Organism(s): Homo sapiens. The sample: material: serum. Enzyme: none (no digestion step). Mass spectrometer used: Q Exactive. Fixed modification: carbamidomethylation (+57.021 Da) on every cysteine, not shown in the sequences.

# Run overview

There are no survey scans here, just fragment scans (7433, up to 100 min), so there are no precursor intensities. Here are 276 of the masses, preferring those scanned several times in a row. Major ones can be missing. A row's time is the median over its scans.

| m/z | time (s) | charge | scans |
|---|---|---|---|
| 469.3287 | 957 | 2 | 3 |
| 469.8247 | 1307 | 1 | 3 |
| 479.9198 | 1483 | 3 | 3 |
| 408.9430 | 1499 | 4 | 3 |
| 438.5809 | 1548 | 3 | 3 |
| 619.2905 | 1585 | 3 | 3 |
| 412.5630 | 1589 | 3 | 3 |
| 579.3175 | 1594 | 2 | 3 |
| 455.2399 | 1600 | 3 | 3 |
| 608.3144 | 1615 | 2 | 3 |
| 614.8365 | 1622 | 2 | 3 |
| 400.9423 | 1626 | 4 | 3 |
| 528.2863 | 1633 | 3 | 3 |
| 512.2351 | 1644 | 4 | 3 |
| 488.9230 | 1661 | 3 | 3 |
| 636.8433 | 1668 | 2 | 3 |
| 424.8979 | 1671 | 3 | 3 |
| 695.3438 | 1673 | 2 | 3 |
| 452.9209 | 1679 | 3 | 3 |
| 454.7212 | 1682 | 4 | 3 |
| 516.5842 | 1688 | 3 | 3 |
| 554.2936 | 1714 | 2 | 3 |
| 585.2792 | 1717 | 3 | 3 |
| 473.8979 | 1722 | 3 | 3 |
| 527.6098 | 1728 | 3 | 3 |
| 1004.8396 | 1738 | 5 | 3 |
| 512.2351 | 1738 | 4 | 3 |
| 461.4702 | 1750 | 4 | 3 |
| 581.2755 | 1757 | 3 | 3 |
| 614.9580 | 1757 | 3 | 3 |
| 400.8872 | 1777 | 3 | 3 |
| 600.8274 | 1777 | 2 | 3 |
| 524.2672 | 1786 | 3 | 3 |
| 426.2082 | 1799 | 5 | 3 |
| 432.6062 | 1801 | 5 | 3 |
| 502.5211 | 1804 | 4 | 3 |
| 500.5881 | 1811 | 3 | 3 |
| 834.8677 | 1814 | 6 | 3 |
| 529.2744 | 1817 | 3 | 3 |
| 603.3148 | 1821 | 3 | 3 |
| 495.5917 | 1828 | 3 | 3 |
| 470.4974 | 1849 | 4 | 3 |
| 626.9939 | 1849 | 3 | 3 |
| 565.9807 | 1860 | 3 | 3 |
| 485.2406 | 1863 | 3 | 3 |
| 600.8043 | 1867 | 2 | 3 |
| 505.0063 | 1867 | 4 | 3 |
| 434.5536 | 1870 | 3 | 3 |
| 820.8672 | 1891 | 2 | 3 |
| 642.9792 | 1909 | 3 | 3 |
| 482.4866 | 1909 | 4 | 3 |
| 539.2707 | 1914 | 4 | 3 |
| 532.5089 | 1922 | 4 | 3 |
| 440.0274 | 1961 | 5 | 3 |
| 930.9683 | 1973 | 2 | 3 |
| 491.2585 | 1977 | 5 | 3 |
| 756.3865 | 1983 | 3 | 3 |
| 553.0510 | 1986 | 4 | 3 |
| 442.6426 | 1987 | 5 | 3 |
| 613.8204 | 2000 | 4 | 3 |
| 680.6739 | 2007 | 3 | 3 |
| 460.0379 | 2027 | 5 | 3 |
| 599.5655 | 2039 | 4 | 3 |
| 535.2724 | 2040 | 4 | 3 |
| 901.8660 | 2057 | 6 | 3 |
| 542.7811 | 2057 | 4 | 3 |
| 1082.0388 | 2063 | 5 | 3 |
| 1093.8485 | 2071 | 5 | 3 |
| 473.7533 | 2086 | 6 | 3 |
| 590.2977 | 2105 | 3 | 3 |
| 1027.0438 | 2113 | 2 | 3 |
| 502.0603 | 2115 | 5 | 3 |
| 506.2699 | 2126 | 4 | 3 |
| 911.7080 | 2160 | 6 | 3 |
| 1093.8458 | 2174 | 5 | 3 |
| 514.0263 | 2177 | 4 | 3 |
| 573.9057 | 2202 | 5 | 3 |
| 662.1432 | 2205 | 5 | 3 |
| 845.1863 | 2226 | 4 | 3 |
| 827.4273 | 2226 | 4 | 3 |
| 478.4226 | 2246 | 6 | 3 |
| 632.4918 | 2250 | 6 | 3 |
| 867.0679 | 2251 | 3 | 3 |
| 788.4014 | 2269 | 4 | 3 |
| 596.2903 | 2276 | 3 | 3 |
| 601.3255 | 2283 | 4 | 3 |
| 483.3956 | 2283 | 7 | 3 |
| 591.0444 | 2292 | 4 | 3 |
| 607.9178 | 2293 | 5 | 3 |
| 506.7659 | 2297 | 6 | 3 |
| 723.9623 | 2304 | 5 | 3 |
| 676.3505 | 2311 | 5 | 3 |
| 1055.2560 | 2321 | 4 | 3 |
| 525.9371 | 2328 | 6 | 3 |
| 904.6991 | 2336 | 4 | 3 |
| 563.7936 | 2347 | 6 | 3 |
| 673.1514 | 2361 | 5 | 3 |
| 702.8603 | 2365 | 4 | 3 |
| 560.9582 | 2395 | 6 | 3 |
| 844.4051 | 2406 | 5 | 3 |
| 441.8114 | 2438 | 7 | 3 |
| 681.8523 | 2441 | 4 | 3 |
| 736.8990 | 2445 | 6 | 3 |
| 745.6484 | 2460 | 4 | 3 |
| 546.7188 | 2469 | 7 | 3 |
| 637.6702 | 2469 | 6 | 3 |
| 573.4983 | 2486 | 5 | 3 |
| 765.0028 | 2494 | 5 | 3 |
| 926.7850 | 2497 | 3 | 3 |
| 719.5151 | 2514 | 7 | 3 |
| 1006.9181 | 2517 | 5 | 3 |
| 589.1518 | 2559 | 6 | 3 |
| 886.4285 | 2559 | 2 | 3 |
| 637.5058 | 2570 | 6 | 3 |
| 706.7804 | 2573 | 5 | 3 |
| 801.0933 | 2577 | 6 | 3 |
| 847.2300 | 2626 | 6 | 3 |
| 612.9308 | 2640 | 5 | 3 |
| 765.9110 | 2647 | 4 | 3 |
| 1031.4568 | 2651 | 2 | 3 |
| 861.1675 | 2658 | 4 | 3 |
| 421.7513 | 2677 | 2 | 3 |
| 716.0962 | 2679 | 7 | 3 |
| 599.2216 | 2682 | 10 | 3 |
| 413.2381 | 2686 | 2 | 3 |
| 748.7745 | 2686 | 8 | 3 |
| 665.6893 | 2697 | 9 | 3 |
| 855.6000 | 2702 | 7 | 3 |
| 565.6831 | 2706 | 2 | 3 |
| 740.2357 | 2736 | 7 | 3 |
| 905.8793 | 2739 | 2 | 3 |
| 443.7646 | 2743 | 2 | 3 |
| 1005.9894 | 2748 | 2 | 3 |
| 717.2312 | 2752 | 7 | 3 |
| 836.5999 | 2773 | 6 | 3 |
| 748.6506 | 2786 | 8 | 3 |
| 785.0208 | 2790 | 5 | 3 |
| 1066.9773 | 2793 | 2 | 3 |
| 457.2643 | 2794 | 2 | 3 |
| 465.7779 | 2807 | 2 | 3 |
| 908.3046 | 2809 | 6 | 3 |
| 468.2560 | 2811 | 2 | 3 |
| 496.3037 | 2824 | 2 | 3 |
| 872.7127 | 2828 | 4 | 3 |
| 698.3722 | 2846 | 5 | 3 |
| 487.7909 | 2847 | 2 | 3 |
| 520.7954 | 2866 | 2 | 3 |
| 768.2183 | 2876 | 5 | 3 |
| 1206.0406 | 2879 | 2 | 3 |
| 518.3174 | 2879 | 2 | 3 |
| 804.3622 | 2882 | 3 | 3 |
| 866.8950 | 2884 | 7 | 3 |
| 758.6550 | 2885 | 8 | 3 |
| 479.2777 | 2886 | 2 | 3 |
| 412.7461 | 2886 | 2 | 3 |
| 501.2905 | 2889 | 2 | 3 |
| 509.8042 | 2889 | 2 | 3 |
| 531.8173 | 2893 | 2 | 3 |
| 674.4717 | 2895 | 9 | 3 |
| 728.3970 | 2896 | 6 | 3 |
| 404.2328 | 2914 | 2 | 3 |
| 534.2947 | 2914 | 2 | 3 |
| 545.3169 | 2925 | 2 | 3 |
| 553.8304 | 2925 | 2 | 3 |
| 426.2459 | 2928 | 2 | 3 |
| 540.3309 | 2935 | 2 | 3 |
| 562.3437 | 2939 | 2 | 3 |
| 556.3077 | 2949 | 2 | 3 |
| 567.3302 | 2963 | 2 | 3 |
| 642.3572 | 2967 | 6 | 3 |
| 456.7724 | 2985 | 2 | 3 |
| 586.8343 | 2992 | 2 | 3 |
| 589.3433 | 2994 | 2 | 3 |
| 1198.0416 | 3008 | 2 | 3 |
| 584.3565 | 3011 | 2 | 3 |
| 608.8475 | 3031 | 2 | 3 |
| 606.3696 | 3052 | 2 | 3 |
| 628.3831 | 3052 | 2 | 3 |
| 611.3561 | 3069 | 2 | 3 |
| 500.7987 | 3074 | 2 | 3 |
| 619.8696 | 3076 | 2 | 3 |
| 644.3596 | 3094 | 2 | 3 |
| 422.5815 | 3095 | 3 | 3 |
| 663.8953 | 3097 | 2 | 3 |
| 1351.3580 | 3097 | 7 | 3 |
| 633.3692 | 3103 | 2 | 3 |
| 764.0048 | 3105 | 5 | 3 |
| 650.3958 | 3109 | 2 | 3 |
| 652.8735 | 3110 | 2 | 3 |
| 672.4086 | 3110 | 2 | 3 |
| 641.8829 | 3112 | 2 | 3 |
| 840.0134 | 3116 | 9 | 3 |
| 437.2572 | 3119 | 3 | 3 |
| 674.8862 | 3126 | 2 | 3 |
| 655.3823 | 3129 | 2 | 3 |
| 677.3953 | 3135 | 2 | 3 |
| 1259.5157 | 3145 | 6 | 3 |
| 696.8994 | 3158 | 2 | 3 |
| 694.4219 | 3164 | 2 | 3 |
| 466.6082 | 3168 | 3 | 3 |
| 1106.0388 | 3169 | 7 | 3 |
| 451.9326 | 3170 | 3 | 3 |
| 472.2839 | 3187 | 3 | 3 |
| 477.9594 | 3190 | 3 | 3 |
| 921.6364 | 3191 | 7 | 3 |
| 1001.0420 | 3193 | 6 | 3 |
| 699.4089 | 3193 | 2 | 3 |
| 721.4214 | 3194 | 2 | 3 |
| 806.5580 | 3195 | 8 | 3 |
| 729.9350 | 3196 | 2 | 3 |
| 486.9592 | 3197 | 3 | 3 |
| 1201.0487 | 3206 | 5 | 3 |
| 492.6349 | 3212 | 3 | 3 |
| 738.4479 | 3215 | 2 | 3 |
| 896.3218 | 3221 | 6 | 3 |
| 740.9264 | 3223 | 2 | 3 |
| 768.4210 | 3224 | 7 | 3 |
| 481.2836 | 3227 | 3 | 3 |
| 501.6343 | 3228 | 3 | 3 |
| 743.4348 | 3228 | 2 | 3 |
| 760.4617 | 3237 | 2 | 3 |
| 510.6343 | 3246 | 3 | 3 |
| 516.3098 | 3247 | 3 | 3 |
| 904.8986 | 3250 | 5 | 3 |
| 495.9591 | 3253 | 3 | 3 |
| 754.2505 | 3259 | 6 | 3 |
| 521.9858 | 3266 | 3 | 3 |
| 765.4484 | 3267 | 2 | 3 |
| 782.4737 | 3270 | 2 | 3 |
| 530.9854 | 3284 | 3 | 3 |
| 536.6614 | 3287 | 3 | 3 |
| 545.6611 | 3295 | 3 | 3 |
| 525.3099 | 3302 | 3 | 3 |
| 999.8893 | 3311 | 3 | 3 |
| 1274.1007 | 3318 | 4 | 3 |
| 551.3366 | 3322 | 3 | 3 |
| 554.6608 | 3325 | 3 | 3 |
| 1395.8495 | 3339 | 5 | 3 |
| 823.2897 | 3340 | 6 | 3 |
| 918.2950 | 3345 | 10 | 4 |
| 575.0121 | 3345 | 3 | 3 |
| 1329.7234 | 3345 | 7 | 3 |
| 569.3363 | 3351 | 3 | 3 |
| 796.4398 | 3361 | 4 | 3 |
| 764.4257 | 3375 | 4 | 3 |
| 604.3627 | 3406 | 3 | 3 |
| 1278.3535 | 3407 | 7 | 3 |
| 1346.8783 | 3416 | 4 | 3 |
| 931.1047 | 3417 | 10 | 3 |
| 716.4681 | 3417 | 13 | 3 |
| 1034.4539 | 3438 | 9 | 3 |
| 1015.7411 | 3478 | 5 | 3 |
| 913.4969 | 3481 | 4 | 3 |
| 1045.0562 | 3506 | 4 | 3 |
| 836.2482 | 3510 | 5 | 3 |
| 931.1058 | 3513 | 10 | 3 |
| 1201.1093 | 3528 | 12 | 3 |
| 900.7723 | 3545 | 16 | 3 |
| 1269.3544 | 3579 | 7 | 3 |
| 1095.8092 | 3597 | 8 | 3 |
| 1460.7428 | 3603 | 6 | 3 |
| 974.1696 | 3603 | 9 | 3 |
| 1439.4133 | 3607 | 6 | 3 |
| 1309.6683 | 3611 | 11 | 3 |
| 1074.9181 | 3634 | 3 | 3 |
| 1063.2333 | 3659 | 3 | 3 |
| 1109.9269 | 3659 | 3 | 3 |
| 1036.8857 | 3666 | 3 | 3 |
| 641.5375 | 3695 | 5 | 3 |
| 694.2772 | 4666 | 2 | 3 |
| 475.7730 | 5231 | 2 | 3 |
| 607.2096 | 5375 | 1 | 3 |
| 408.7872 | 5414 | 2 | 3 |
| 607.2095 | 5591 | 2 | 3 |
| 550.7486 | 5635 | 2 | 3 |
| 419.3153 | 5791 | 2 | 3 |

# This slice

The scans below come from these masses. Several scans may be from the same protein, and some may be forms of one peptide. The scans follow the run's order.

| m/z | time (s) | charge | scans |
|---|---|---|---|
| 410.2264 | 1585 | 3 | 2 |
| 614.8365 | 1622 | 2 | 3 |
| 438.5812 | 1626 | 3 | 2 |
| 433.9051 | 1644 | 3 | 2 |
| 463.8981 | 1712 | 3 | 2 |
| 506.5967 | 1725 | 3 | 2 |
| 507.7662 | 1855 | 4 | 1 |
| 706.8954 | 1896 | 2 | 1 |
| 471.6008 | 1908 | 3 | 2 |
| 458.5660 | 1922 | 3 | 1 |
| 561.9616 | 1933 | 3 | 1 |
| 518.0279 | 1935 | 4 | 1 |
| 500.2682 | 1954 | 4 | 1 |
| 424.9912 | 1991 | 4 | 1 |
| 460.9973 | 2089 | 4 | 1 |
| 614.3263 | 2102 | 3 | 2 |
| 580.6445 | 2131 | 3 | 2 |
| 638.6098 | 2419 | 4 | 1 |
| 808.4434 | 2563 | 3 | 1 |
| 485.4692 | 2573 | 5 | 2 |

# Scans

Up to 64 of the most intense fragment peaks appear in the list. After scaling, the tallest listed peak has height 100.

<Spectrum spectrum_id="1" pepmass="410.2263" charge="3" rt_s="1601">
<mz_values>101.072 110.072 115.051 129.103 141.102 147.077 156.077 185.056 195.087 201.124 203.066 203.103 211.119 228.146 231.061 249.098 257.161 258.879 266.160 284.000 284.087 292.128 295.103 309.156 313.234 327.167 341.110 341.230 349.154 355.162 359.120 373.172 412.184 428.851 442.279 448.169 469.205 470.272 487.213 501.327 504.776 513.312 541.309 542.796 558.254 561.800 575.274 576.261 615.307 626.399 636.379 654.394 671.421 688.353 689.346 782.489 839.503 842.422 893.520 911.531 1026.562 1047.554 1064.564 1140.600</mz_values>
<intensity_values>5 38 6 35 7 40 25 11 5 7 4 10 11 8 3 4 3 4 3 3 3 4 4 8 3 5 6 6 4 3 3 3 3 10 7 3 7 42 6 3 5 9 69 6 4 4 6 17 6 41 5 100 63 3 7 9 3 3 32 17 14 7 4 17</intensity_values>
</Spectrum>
Marked peaks:
147.077  y2 +GA
575.274  y6
228.146  b2 +AR
341.230  b3 +L
470.272  b4 +E
541.309  b5 +A
654.394  b6 +L
782.489  b7 +K
911.531  b8 +E
558.254  y6-NH3
1140.600  y11-NH3
211.119  b2-NH3
636.379  b6-H2O
893.520  b8-H2O
504.776  b9-NH3^2+
561.800  b11-NH3^2+
313.234  a3
442.279  a4
513.312  a5
626.399  a6
115.051  int GG
Suggested sequence: ARLEALKENGGA
Conf.: 99%

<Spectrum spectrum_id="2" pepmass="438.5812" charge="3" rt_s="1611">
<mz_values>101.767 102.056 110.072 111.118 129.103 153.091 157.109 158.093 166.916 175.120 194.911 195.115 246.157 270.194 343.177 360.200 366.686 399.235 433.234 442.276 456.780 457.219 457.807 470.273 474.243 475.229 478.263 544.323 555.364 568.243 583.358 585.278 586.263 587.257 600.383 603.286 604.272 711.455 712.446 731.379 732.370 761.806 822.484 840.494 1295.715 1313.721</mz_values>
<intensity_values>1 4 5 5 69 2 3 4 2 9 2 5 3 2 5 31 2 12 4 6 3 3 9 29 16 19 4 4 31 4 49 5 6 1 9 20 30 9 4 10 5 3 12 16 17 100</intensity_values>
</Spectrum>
Marked peaks:
175.120  y1 +R
246.157  y2 +A
360.200  y4 +GG
474.243  y5 +N
603.286  y6 +E
731.379  y7 +K
270.194  b2 +RL
399.235  b3 +E
470.273  b4 +A
583.358  b5 +L
711.455  b6 +K
840.494  b7 +E
157.109  y1-H2O
158.093  y1-NH3
343.177  y4-NH3
457.219  y5-NH3
585.278  y6-H2O
586.263  y6-NH3
822.484  b7-H2O
442.276  a4
555.364  a5
102.056  E immonium
Suggested sequence: RLEALKENGGAR
Conf.: 99%

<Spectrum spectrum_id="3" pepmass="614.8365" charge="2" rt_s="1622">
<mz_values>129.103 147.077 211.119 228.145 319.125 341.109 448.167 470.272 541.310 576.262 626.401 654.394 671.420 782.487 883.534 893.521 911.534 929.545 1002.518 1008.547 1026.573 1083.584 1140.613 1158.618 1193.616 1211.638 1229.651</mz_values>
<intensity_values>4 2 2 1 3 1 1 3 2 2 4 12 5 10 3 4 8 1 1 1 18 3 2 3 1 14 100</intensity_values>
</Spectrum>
Same neutral mass as scan 1, in a different charge state and at about the same time. Recurring here: scan 1's b2, b4, b5, b6, b7, b8 and y2.
Marked peaks:
147.077  y2 +GA
228.145  b2 +AR
470.272  b4 +LE
541.310  b5 +A
654.394  b6 +L
782.487  b7 +K
911.534  b8 +E
211.119  b2-NH3
893.521  b8-H2O
1008.547  b9-NH3
626.401  a6
883.534  a8
Suggested sequence: ARLEALKENGGA
Conf.: 99%

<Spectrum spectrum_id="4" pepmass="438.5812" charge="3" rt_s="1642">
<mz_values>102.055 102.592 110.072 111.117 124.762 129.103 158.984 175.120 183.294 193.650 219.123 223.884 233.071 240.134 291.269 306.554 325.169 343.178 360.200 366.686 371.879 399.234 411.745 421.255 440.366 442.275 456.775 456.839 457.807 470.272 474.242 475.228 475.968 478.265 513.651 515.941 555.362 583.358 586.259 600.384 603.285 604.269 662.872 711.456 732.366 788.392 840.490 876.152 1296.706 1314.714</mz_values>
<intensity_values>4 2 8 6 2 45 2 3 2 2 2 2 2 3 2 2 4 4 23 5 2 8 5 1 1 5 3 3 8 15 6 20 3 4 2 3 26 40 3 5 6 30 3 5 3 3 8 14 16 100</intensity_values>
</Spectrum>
Same precursor as scan 2. Recurring here: that scan's b4, b5, b6, b7, y1, y4, y5 and y6.
Marked peaks:
175.120  y1 +R
360.200  y4 +GGA
474.242  y5 +N
603.285  y6 +E
399.234  b3 +RLE
470.272  b4 +A
583.358  b5 +L
711.456  b6 +K
840.490  b7 +E
343.178  y4-NH3
586.259  y6-NH3
411.745  b7-H2O^2+
442.275  a4
555.362  a5
102.055  E immonium
Suggested sequence: RLEALKENGGAR
Conf.: 99%

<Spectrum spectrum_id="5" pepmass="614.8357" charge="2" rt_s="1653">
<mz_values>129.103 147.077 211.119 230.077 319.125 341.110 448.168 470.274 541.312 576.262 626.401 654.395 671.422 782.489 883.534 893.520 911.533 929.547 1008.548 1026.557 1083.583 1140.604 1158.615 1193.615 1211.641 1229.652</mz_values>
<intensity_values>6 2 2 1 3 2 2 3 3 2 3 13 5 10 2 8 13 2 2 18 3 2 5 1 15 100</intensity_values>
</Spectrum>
Same neutral mass as scan 1, in a different charge state. The peaks in common include scan 1's b4, b5, b6, b7, b8 and y2.
Marked peaks:
147.077  y2 +GA
470.274  b4
541.312  b5 +A
654.395  b6 +L
782.489  b7 +K
911.533  b8 +E
1140.604  y11-NH3
211.119  b2-NH3
893.520  b8-H2O
1008.548  b9-NH3
626.401  a6
883.534  a8
Suggested sequence: ARLEALKENGGA
Conf.: 99%

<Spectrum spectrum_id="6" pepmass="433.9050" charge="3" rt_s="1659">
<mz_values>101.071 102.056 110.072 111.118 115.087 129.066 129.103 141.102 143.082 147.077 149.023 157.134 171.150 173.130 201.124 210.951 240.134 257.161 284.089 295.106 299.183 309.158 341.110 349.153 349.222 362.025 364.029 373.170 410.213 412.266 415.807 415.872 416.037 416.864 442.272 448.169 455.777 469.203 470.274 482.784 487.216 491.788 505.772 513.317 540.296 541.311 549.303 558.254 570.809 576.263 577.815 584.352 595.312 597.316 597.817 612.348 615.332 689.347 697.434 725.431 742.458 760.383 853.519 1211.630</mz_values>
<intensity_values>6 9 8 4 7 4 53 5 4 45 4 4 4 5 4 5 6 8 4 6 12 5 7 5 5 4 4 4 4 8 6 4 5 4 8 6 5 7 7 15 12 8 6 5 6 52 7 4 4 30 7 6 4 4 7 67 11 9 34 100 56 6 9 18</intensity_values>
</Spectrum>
Compared with scan 3, this peptide measures about 71.03 Da heavier. The peaks in common include scan 3's y2. Shifted by that mass: that scan's b2 to 299.183 (b3 here), b4 to 541.311 (b5 here), b5 to 612.348 (b6 here), b6 to 725.431 (b7 here), b7 to 853.519 (b8 here).
Marked peaks:
147.077  y2 +GA
143.082  b2 +AA
299.183  b3 +R
412.266  b4 +L
541.311  b5 +E
612.348  b6 +A
725.431  b7 +L
853.519  b8 +K
491.788  b9^2+ +E
129.066  y2-H2O
558.254  y6-NH3
570.809  y11-NH3^2+
1211.630  y12-NH3
482.784  b9-H2O^2+
540.296  b10-NH3^2+
597.316  b12-NH3^2+
115.087  a2
513.317  a5
584.352  a6
697.434  a7
470.274  int ARLE
102.056  E immonium
Suggested sequence: AARLEALKENGGA
Conf.: 99%

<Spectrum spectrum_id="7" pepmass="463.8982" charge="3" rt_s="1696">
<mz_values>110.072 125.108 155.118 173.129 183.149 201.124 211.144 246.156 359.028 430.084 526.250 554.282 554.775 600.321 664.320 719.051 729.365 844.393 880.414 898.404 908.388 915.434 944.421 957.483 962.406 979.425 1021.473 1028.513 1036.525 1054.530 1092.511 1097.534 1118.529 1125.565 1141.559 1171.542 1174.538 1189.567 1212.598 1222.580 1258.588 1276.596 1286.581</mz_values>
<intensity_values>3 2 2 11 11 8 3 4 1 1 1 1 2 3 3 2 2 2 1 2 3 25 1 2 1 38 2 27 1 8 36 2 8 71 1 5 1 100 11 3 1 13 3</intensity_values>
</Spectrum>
Marked peaks:
246.156  y2 +RA
664.320  y5 +M(ox)RD
979.425  y8 +GEE
1092.511  y9 +L
1189.567  y10 +P
1276.596  y11 +S
201.124  b2 +LS
600.321  y5-CH4SO
729.365  y6-CH4SO
915.434  y8-CH4SO
962.406  y8-NH3
1028.513  y9-CH4SO
1125.565  y10-CH4SO
1212.598  y11-CH4SO
1258.588  y11-H2O
173.129  a2
183.149  int PL-CO
211.144  int PL
526.250  int PLGEE
Suggested sequence: LSPLGEEM(ox)RDRA
Conf.: 99%

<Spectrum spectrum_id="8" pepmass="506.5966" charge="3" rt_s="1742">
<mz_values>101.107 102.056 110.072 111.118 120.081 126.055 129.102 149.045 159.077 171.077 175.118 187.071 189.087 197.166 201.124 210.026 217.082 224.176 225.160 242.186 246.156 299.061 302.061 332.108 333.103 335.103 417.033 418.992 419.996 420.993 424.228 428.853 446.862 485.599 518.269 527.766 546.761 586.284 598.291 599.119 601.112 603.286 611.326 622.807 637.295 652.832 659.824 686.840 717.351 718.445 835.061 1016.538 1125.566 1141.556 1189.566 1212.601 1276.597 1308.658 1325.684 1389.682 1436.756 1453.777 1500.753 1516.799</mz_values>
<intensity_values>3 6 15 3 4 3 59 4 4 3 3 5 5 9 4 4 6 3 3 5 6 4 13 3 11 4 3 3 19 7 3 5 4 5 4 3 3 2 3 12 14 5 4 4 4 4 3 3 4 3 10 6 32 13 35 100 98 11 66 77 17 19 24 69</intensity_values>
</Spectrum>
Compared with scan 7, the neutral mass is about 128.10 Da heavier. The peaks in common include that scan's y2, y10 and y11.
Marked peaks:
246.156  y2 +RA
546.761  y9^2+
1189.566  y10 +P
1276.597  y11 +S
1389.682  y12 +L
242.186  b2 +KL
1125.566  y10-CH4SO
586.284  y10-H2O^2+
1212.601  y11-CH4SO
1325.684  y12-CH4SO
224.176  b2-H2O
225.160  b2-NH3
101.107  a1
102.056  E immonium
Suggested sequence: KLSPLGEEM(ox)RDRA
Conf.: 90%

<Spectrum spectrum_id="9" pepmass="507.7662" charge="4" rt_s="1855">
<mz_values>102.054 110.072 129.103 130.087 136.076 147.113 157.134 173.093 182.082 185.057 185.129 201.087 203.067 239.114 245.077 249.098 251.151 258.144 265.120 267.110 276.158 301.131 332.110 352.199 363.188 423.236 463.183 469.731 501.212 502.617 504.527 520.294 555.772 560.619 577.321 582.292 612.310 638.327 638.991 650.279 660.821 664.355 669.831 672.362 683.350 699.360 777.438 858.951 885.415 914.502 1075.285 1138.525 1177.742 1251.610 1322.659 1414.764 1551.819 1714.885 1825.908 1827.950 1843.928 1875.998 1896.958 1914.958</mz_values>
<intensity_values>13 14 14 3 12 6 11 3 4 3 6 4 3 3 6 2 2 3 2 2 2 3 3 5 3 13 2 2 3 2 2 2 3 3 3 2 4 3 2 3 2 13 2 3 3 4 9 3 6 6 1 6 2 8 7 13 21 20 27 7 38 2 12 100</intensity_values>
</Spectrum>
Marked peaks:
147.113  y1 +K
276.158  y2 +E
363.188  y3 +S
577.321  y5 +TL
664.355  y6 +S
777.438  y7 +L
914.502  y8 +H
672.362  y12^2+
1414.764  y13 +A
1551.819  y14 +H
1714.885  y15 +Y
1843.928  y16 +E
1914.958  y17 +A
638.991  y17^3+
185.129  b2 +LA
1251.610  b11
129.103  y1-H2O
130.087  y1-NH3
258.144  y2-H2O
173.093  y3-H2O^2+
1825.908  y16-H2O
1896.958  y17-H2O
157.134  a2
201.087  int AE
239.114  int EH-CO
249.098  int EH-H2O
251.151  int HL
267.110  int EH
301.131  int YH
501.212  int AEYH
102.054  E immonium
110.072  H immonium
136.076  Y immonium
Suggested sequence: LAEYHAKATEHLSTLSEK
Conf.: 99%

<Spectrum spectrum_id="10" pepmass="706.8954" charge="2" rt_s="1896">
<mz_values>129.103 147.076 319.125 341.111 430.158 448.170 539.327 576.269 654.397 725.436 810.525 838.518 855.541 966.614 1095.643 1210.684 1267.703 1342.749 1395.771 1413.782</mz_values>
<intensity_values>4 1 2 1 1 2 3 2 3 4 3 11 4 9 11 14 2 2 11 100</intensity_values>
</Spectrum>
Against scan 6, this peptide measures about 113.08 Da heavier. The peaks in common include scan 6's y2. Moved by the same mass: scan 6's b5 to 654.397 (b6 here), b6 to 725.436 (b7 here), b7 to 838.518 (b8 here), b8 to 966.614 (b9 here).
Marked peaks:
147.076  y2 +GA
654.397  b6
725.436  b7 +A
838.518  b8 +L
966.614  b9 +K
1095.643  b10 +E
430.158  y5-NH3
539.327  b10-H2O^2+
810.525  a8
Suggested sequence: LAARLEALKENGGA
Conf.: 90%

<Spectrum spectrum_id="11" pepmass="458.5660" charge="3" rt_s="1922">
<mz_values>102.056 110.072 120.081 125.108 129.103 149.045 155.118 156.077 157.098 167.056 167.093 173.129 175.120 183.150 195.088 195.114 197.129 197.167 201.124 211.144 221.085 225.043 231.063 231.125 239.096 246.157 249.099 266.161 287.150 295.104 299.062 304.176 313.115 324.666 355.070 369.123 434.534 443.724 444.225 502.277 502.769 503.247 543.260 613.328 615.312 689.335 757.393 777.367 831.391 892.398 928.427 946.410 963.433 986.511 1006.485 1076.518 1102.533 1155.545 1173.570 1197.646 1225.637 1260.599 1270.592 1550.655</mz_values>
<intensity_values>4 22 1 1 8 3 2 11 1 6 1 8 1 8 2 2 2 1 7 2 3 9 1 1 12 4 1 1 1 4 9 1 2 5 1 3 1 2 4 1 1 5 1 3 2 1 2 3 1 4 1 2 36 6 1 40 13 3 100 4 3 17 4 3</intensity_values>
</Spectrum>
Relative to scan 7, this peptide measures about 16.00 Da lighter. The peaks in common include that scan's b2 and y2. Shifted by that mass: scan 7's y8 to 963.433, y9 to 1076.518, y10 to 1173.570, y11 to 1260.599.
Marked peaks:
246.157  y2 +RA
324.666  y5^2+ +MRD
777.367  y6 +E
963.433  y8 +GE
1076.518  y9 +L
1173.570  y10 +P
1260.599  y11 +S
201.124  b2 +LS
946.410  y8-NH3
173.129  a2
183.150  int PL-CO
211.144  int PL
102.056  E immonium
Suggested sequence: LSPLGEEMRDRA
Conf.: 99%

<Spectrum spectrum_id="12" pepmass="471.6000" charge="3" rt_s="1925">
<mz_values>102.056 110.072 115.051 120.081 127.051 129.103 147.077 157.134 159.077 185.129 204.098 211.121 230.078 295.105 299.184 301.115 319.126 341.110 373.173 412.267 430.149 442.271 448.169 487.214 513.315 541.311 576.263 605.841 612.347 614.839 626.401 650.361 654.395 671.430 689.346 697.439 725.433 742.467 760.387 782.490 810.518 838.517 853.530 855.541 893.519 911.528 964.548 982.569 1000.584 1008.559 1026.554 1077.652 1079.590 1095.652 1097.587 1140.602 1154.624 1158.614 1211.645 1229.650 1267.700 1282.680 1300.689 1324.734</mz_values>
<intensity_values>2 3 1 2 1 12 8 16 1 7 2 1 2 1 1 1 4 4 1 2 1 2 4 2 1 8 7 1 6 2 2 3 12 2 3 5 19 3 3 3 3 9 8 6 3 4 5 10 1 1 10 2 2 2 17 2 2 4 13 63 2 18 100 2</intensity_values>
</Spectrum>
Same neutral mass as scan 10, at another charge and at about the same time. Shared peaks include scan 10's b6, b7, b8, b10 and y2.
Marked peaks:
147.077  y2 +GA
204.098  y3 +G
614.839  y12^2+
650.361  y13^2+ +A
185.129  b2 +LA
412.267  b4 +AR
654.395  b6 +LE
725.433  b7 +A
838.517  b8 +L
1095.652  b10 +KE
301.115  y4-NH3
1140.602  y11-NH3
1211.645  y12-NH3
1282.680  y13-NH3
1077.652  b10-H2O
157.134  a2
626.401  a6
697.439  a7
810.518  a8
299.184  int AAR
442.271  int EALK
102.056  E immonium
Suggested sequence: LAARLEALKENGGA
Conf.: 99%

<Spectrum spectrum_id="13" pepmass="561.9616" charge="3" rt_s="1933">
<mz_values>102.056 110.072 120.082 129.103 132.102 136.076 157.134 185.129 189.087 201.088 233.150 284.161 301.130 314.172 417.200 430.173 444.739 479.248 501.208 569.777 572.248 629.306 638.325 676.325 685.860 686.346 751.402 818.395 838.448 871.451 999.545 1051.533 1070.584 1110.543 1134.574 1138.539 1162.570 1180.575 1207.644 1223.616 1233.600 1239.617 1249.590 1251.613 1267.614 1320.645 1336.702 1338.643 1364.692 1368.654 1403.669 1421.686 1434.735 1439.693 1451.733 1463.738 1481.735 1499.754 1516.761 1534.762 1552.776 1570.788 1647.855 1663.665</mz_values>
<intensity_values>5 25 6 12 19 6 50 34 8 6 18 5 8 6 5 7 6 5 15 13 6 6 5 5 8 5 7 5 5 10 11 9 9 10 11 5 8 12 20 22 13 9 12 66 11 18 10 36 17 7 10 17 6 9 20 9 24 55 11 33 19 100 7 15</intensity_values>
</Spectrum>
Compared with scan 9, this peptide measures about 344.17 Da lighter. Shared peaks include that scan's b2 and b11. Moved by the same mass: scan 9's y5 to 233.150 (y2 here), y13 to 1070.584 (y10 here), y14 to 1207.644 (y11 here), y16 to 1499.754 (y13 here), y17 to 1570.788 (y14 here).
Marked peaks:
132.102  y1 +L
233.150  y2 +T
871.451  y8
999.545  y9 +K
1070.584  y10 +A
1207.644  y11 +H
685.860  y12^2+ +Y
1499.754  y13 +E
1570.788  y14 +A
185.129  b2 +LA
314.172  b3 +E
1251.613  b11
1364.692  b12 +L
1451.733  b13 +S
1552.776  b14 +T
1481.735  y13-H2O
1233.600  b11-H2O
1534.762  b14-H2O
157.134  a2
1223.616  a11
1336.702  a12
189.087  int ST
201.088  int AE
301.130  int YH
430.173  int EYH
501.208  int AEYH
102.056  E immonium
110.072  H immonium
136.076  Y immonium
Suggested sequence: LAEYHAKATEHLSTL
Conf.: 99%

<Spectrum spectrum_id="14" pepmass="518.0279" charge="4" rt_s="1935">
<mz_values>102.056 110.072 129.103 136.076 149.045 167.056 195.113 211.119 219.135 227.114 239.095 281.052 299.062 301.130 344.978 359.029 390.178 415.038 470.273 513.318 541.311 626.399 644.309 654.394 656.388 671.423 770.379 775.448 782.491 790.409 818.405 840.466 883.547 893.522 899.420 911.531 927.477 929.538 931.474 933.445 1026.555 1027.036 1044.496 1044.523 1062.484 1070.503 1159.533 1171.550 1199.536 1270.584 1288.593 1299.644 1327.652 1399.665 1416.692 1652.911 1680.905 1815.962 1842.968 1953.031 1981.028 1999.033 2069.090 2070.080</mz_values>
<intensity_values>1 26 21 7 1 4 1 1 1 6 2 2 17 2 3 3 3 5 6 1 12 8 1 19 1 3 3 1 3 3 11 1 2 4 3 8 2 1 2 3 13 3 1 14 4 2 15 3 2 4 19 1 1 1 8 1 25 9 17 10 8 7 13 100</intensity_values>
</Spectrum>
Relative to scan 3, this peptide measures about 840.42 Da heavier. The peaks in common include that scan's b4, b5, b6, b7 and b8.
Marked peaks:
227.114  y2 +HA
390.178  y3 +Y
1044.523  y10
644.309  y12^2+ +EN
470.273  b4
541.311  b5 +A
654.394  b6 +L
782.491  b7 +K
911.531  b8 +E
840.466  b16^2+
1270.584  y12-NH3
1981.028  y18-NH3
211.119  b2-NH3
893.522  b8-H2O
513.318  a5
626.399  a6
2069.090  parent
102.056  E immonium
110.072  H immonium
136.076  Y immonium
Suggested sequence: ARLEALKENGGARLAEYHA
Conf.: 90%

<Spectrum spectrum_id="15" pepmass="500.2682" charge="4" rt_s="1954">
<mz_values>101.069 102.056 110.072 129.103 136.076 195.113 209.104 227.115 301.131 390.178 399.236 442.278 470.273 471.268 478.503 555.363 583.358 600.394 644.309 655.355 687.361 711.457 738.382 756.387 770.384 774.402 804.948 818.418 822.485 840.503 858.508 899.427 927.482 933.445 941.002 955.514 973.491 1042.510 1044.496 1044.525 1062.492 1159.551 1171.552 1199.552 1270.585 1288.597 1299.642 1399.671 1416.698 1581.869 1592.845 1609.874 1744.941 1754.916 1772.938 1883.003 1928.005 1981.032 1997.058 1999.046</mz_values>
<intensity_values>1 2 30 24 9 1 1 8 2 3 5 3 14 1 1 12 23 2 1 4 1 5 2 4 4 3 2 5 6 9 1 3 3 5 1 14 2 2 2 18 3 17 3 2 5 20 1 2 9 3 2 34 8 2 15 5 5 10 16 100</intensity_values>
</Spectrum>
Against scan 14, the neutral mass is about 71.04 Da lighter. Recurring here: scan 14's y2, y3, y10 and y12^2+. Shifted by that mass: that scan's b4 to 399.236 (b3 here), b5 to 470.273 (b4 here), b6 to 583.358 (b5 here), b7 to 711.457 (b6 here), b8 to 840.503 (b7 here).
Marked peaks:
227.115  y2 +HA
390.178  y3 +Y
1044.525  y10
644.309  y12^2+ +EN
399.236  b3 +RLE
470.273  b4 +A
583.358  b5 +L
711.457  b6 +K
840.503  b7 +E
804.948  b15^2+
209.104  y2-H2O
1270.585  y12-NH3
756.387  y14-NH3^2+
822.485  b7-H2O
1754.916  b16-NH3
442.278  a4
555.363  a5
102.056  E immonium
110.072  H immonium
136.076  Y immonium
Suggested sequence: RLEALKENGGARLAEYHA
Conf.: 90%

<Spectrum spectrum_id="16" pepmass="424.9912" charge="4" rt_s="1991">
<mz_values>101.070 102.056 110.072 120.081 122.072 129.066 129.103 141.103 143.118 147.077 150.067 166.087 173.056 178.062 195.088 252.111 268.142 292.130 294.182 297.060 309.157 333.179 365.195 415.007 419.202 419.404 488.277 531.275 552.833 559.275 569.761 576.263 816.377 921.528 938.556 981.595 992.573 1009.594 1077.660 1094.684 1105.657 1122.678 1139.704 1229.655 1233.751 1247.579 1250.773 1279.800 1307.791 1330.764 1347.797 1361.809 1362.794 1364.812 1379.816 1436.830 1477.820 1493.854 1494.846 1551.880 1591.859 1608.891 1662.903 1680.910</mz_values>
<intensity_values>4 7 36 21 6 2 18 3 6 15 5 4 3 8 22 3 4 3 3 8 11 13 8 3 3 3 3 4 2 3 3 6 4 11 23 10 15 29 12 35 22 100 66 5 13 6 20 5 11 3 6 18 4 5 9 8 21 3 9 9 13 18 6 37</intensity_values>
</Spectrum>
Relative to scan 12, the neutral mass is about 284.16 Da heavier. The peaks in common include scan 12's y2. Moved by the same mass: scan 12's b6 to 938.556 (b8 here), b7 to 1009.594 (b9 here), b8 to 1122.678 (b10 here), b10 to 1379.816 (b12 here).
Marked peaks:
147.077  y2 +GA
938.556  b8
1009.594  b9 +A
1122.678  b10 +L
1250.773  b11 +K
1379.816  b12 +E
1493.854  b13 +N
129.066  y2-H2O
268.142  b2-NH3
921.528  b8-NH3
992.573  b9-NH3
1105.657  b10-NH3
552.833  b10-H2O^2+
1233.751  b11-NH3
1361.809  b12-H2O
1362.794  b12-NH3
101.070  a1
981.595  a9
1094.684  a10
102.056  E immonium
Suggested sequence: QRLAARLEALKENGGA
Conf.: 90%

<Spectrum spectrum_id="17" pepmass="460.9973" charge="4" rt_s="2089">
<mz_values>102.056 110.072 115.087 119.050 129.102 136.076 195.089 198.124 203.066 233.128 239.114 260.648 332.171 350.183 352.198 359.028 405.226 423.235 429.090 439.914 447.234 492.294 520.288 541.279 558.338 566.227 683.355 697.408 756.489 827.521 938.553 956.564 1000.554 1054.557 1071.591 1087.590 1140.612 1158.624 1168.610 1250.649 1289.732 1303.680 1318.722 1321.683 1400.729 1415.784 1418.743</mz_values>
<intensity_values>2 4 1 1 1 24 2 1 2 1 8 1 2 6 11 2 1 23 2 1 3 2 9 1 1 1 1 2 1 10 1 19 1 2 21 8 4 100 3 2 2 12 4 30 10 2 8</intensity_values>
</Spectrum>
Marked peaks:
558.338  y5
827.521  y7 +LR
956.564  y8 +E
1071.591  y9 +D
1158.624  y10 +S
1321.683  y11 +Y
1418.743  y12 +P
239.114  b2 +TH
352.198  b3 +L
423.235  b4 +A
520.288  b5 +P
260.648  b5^2+
683.355  b6 +Y
697.408  y6-NH3
938.553  y8-H2O
1054.557  y9-NH3
1140.612  y10-H2O
1303.680  y11-H2O
1400.729  y12-H2O
405.226  b4-H2O
492.294  a5
203.066  int SD
102.056  E immonium
110.072  H immonium
136.076  Y immonium
Suggested sequence: THLAPYSDELRQRLAA
Conf.: 99%

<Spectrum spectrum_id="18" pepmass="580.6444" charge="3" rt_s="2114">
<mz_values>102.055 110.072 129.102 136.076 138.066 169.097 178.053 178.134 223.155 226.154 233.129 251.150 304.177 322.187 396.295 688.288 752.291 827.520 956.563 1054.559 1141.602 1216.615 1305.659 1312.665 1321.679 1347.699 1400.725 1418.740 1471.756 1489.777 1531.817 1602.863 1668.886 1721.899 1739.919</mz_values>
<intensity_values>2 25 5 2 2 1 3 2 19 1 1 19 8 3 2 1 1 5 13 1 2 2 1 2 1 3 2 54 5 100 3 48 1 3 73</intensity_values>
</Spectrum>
Against scan 17, this peptide measures about 101.05 Da lighter. Recurring here: scan 17's y7, y8, y11 and y12. Shifted by that mass: that scan's b3 to 251.150 (b2 here), b4 to 322.187 (b3 here).
Marked peaks:
827.520  y7
956.563  y8 +E
1321.679  y11 +YSD
1418.740  y12 +P
1489.777  y13 +A
1602.863  y14 +L
251.150  b2 +HL
322.187  b3 +A
1054.559  y9-NH3
1141.602  y10-NH3
1400.725  y12-H2O
1471.756  y13-H2O
304.177  b3-H2O
223.155  a2
1739.919  parent
169.097  int AP
102.055  E immonium
110.072  H immonium
136.076  Y immonium
Suggested sequence: HLAPYSDELRQRLAA
Conf.: 90%

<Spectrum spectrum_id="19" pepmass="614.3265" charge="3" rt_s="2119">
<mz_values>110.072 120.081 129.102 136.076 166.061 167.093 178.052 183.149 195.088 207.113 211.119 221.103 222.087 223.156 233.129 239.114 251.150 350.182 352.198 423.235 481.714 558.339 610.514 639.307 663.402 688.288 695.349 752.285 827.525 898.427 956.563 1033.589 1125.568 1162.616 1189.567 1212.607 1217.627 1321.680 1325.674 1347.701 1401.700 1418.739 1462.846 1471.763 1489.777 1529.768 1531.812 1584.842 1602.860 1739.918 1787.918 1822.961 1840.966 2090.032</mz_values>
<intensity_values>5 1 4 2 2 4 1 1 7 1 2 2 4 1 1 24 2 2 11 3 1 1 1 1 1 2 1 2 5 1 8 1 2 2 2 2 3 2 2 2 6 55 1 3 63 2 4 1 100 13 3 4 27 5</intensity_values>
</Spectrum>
Same neutral mass as scan 17, at another charge and at about the same time. Shared peaks include that scan's b2, b3, b4, y5, y7, y8, y11 and y12.
Marked peaks:
558.339  y5
827.525  y7 +LR
956.563  y8 +E
1321.680  y11 +YSD
1418.739  y12 +P
1489.777  y13 +A
1602.860  y14 +L
1739.918  y15 +H
239.114  b2 +TH
352.198  b3 +L
423.235  b4 +A
1401.700  y12-NH3
1471.763  y13-H2O
1584.842  y14-H2O
221.103  b2-H2O
211.119  a2
1840.966  parent
223.156  int HL-CO
251.150  int HL
110.072  H immonium
136.076  Y immonium
Suggested sequence: THLAPYSDELRQRLAA
Conf.: 99%

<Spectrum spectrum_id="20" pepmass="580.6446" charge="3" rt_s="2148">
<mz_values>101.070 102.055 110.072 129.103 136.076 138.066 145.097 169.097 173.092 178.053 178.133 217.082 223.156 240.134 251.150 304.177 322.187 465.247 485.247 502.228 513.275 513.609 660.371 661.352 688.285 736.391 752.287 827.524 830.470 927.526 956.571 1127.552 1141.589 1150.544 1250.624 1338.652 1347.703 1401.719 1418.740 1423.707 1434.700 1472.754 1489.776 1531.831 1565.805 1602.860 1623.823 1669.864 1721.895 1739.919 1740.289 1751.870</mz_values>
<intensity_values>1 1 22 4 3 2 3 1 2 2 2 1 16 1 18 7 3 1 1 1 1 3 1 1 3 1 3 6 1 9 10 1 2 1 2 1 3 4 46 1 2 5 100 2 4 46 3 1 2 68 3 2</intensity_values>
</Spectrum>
The same precursor as scan 18. Shared peaks include that scan's b2, b3, y7, y8, y12, y13 and y14.
Marked peaks:
827.524  y7
956.571  y8 +E
661.352  y11^2+ +YSD
1418.740  y12 +P
1489.776  y13 +A
1602.860  y14 +L
251.150  b2 +HL
322.187  b3 +A
1141.589  y10-NH3
1401.719  y12-NH3
1472.754  y13-NH3
736.391  y13-H2O^2+
304.177  b3-H2O
223.156  a2
1739.919  parent
169.097  int AP
101.070  Q immonium
102.055  E immonium
110.072  H immonium
136.076  Y immonium
Suggested sequence: HLAPYSDELRQRLAA
Conf.: 90%

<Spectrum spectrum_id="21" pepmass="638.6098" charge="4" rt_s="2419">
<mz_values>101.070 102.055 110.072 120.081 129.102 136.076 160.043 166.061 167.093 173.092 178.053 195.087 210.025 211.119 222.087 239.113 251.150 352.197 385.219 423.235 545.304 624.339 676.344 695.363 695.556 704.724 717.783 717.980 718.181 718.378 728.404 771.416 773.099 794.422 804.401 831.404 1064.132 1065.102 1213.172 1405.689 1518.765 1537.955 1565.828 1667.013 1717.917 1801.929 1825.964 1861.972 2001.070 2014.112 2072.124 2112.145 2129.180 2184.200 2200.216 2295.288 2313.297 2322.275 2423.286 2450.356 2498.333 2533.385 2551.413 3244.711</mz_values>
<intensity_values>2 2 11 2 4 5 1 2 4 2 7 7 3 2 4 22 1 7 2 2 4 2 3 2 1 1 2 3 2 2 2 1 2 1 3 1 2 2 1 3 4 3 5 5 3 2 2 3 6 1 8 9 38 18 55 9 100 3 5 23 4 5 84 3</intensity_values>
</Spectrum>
Against scan 17, this peptide measures about 710.45 Da heavier. The peaks in common include that scan's b2, b3 and b4. Moved by the same mass: scan 17's y7 to 1537.955 (y13 here), y8 to 1667.013 (y14 here), y12 to 2129.180 (y18 here).
Marked peaks:
1537.955  y13
1667.013  y14 +E
2129.180  y18
1065.102  y18^2+
2200.216  y19 +A
2313.297  y20 +L
2450.356  y21 +H
239.113  b2 +TH
352.197  b3 +L
423.235  b4 +A
129.102  y1-H2O
2014.112  y17-H2O
2112.145  y18-NH3
2295.288  y20-H2O
211.119  a2
2551.413  parent
251.150  int HL
101.070  Q immonium
102.055  E immonium
110.072  H immonium
136.076  Y immonium
Suggested sequence: THLAPYSDELRQRLAARLEALK
Conf.: 90%

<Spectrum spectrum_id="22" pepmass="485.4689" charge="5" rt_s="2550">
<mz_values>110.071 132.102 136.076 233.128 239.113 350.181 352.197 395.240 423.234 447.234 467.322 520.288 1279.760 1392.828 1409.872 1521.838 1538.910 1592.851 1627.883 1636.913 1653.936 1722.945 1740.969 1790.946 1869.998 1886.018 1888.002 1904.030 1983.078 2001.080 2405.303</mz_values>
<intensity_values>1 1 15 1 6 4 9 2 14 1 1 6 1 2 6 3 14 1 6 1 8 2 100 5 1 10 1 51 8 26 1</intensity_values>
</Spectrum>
Relative to scan 21, the neutral mass is about 128.10 Da lighter. Shared peaks include that scan's b2, b3 and b4. Shifted by that mass: that scan's y13 to 1409.872 (y12 here), y14 to 1538.910 (y13 here), y18 to 2001.080 (y17 here).
Marked peaks:
132.102  y1 +L
1409.872  y12
1538.910  y13 +E
1653.936  y14 +D
1740.969  y15 +S
1904.030  y16 +Y
2001.080  y17 +P
239.113  b2 +TH
352.197  b3 +L
423.234  b4 +A
520.288  b5 +P
1279.760  y11-NH3
1636.913  y14-NH3
1722.945  y15-H2O
1886.018  y16-H2O
1983.078  y17-H2O
395.240  a4
110.071  H immonium
136.076  Y immonium
Suggested sequence: THLAPYSDELRQRLAARLEAL
Conf.: 90%

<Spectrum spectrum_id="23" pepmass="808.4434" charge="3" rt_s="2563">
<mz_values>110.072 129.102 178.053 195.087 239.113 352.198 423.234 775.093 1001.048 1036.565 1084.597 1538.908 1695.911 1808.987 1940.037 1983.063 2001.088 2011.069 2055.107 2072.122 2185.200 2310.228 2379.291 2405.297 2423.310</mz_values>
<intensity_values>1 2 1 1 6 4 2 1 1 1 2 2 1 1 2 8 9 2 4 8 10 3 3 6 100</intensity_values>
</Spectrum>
Same neutral mass as scan 22, at another charge and at about the same time. Recurring here: scan 22's b2, b3, b4, y13 and y17.
Marked peaks:
1538.908  y13
2001.088  y17
1001.048  y17^2+
2072.122  y18 +A
1036.565  y18^2+
2185.200  y19 +L
239.113  b2 +TH
352.198  b3 +L
423.234  b4 +A
1983.063  y17-H2O
2055.107  y18-NH3
1084.597  y19-NH3^2+
2423.310  parent
110.072  H immonium
Suggested sequence: THLAPYSDELRQRLAARLEAL
Conf.: 60%

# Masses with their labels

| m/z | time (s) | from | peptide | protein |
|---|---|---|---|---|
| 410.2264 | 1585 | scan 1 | ARLEALKENGGA | APOA1 |
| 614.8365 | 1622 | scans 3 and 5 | ARLEALKENGGA | APOA1 |
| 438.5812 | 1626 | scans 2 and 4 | RLEALKENGGAR | APOA1 |
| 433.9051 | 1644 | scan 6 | AARLEALKENGGA | APOA1 |
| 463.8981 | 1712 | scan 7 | LSPLGEEM(ox)RDRA | APOA1 |
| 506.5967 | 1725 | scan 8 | KLSPLGEEM(ox)RDRA | APOA1 |
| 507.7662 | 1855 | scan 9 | LAEYHAKATEHLSTLSEK | APOA1 |
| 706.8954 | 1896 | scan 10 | LAARLEALKENGGA | APOA1 |
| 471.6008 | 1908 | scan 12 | LAARLEALKENGGA | APOA1 |
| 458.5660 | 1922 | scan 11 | LSPLGEEMRDRA | APOA1 |
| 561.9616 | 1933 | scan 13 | LAEYHAKATEHLSTL | APOA1 |
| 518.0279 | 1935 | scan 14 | ARLEALKENGGARLAEYHA | APOA1 |
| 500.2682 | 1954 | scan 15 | RLEALKENGGARLAEYHA | APOA1 |
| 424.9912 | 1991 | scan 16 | QRLAARLEALKENGGA | APOA1 |
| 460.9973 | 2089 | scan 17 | THLAPYSDELRQRLAA | APOA1 |
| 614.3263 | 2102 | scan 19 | THLAPYSDELRQRLAA | APOA1 |
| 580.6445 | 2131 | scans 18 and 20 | HLAPYSDELRQRLAA | APOA1 |
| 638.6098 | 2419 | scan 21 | THLAPYSDELRQRLAARLEALK | APOA1 |
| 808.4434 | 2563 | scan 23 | THLAPYSDELRQRLAARLEAL (uncertain) | APOA1, if the peptide is right |
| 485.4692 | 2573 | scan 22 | THLAPYSDELRQRLAARLEAL | APOA1 |

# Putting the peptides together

- Scans 1, 2, 3, 4, 5, 6, 7, 8, 9, 10, 11, 12, 13, 14, 15, 16, 17, 18, 19, 20, 21 and 22: 15 peptides of Apolipoprotein A-I (APOA1, P02647). These scans cover residues 164-176 and 185-230 of its 267 residues. Scan 23 may belong here too.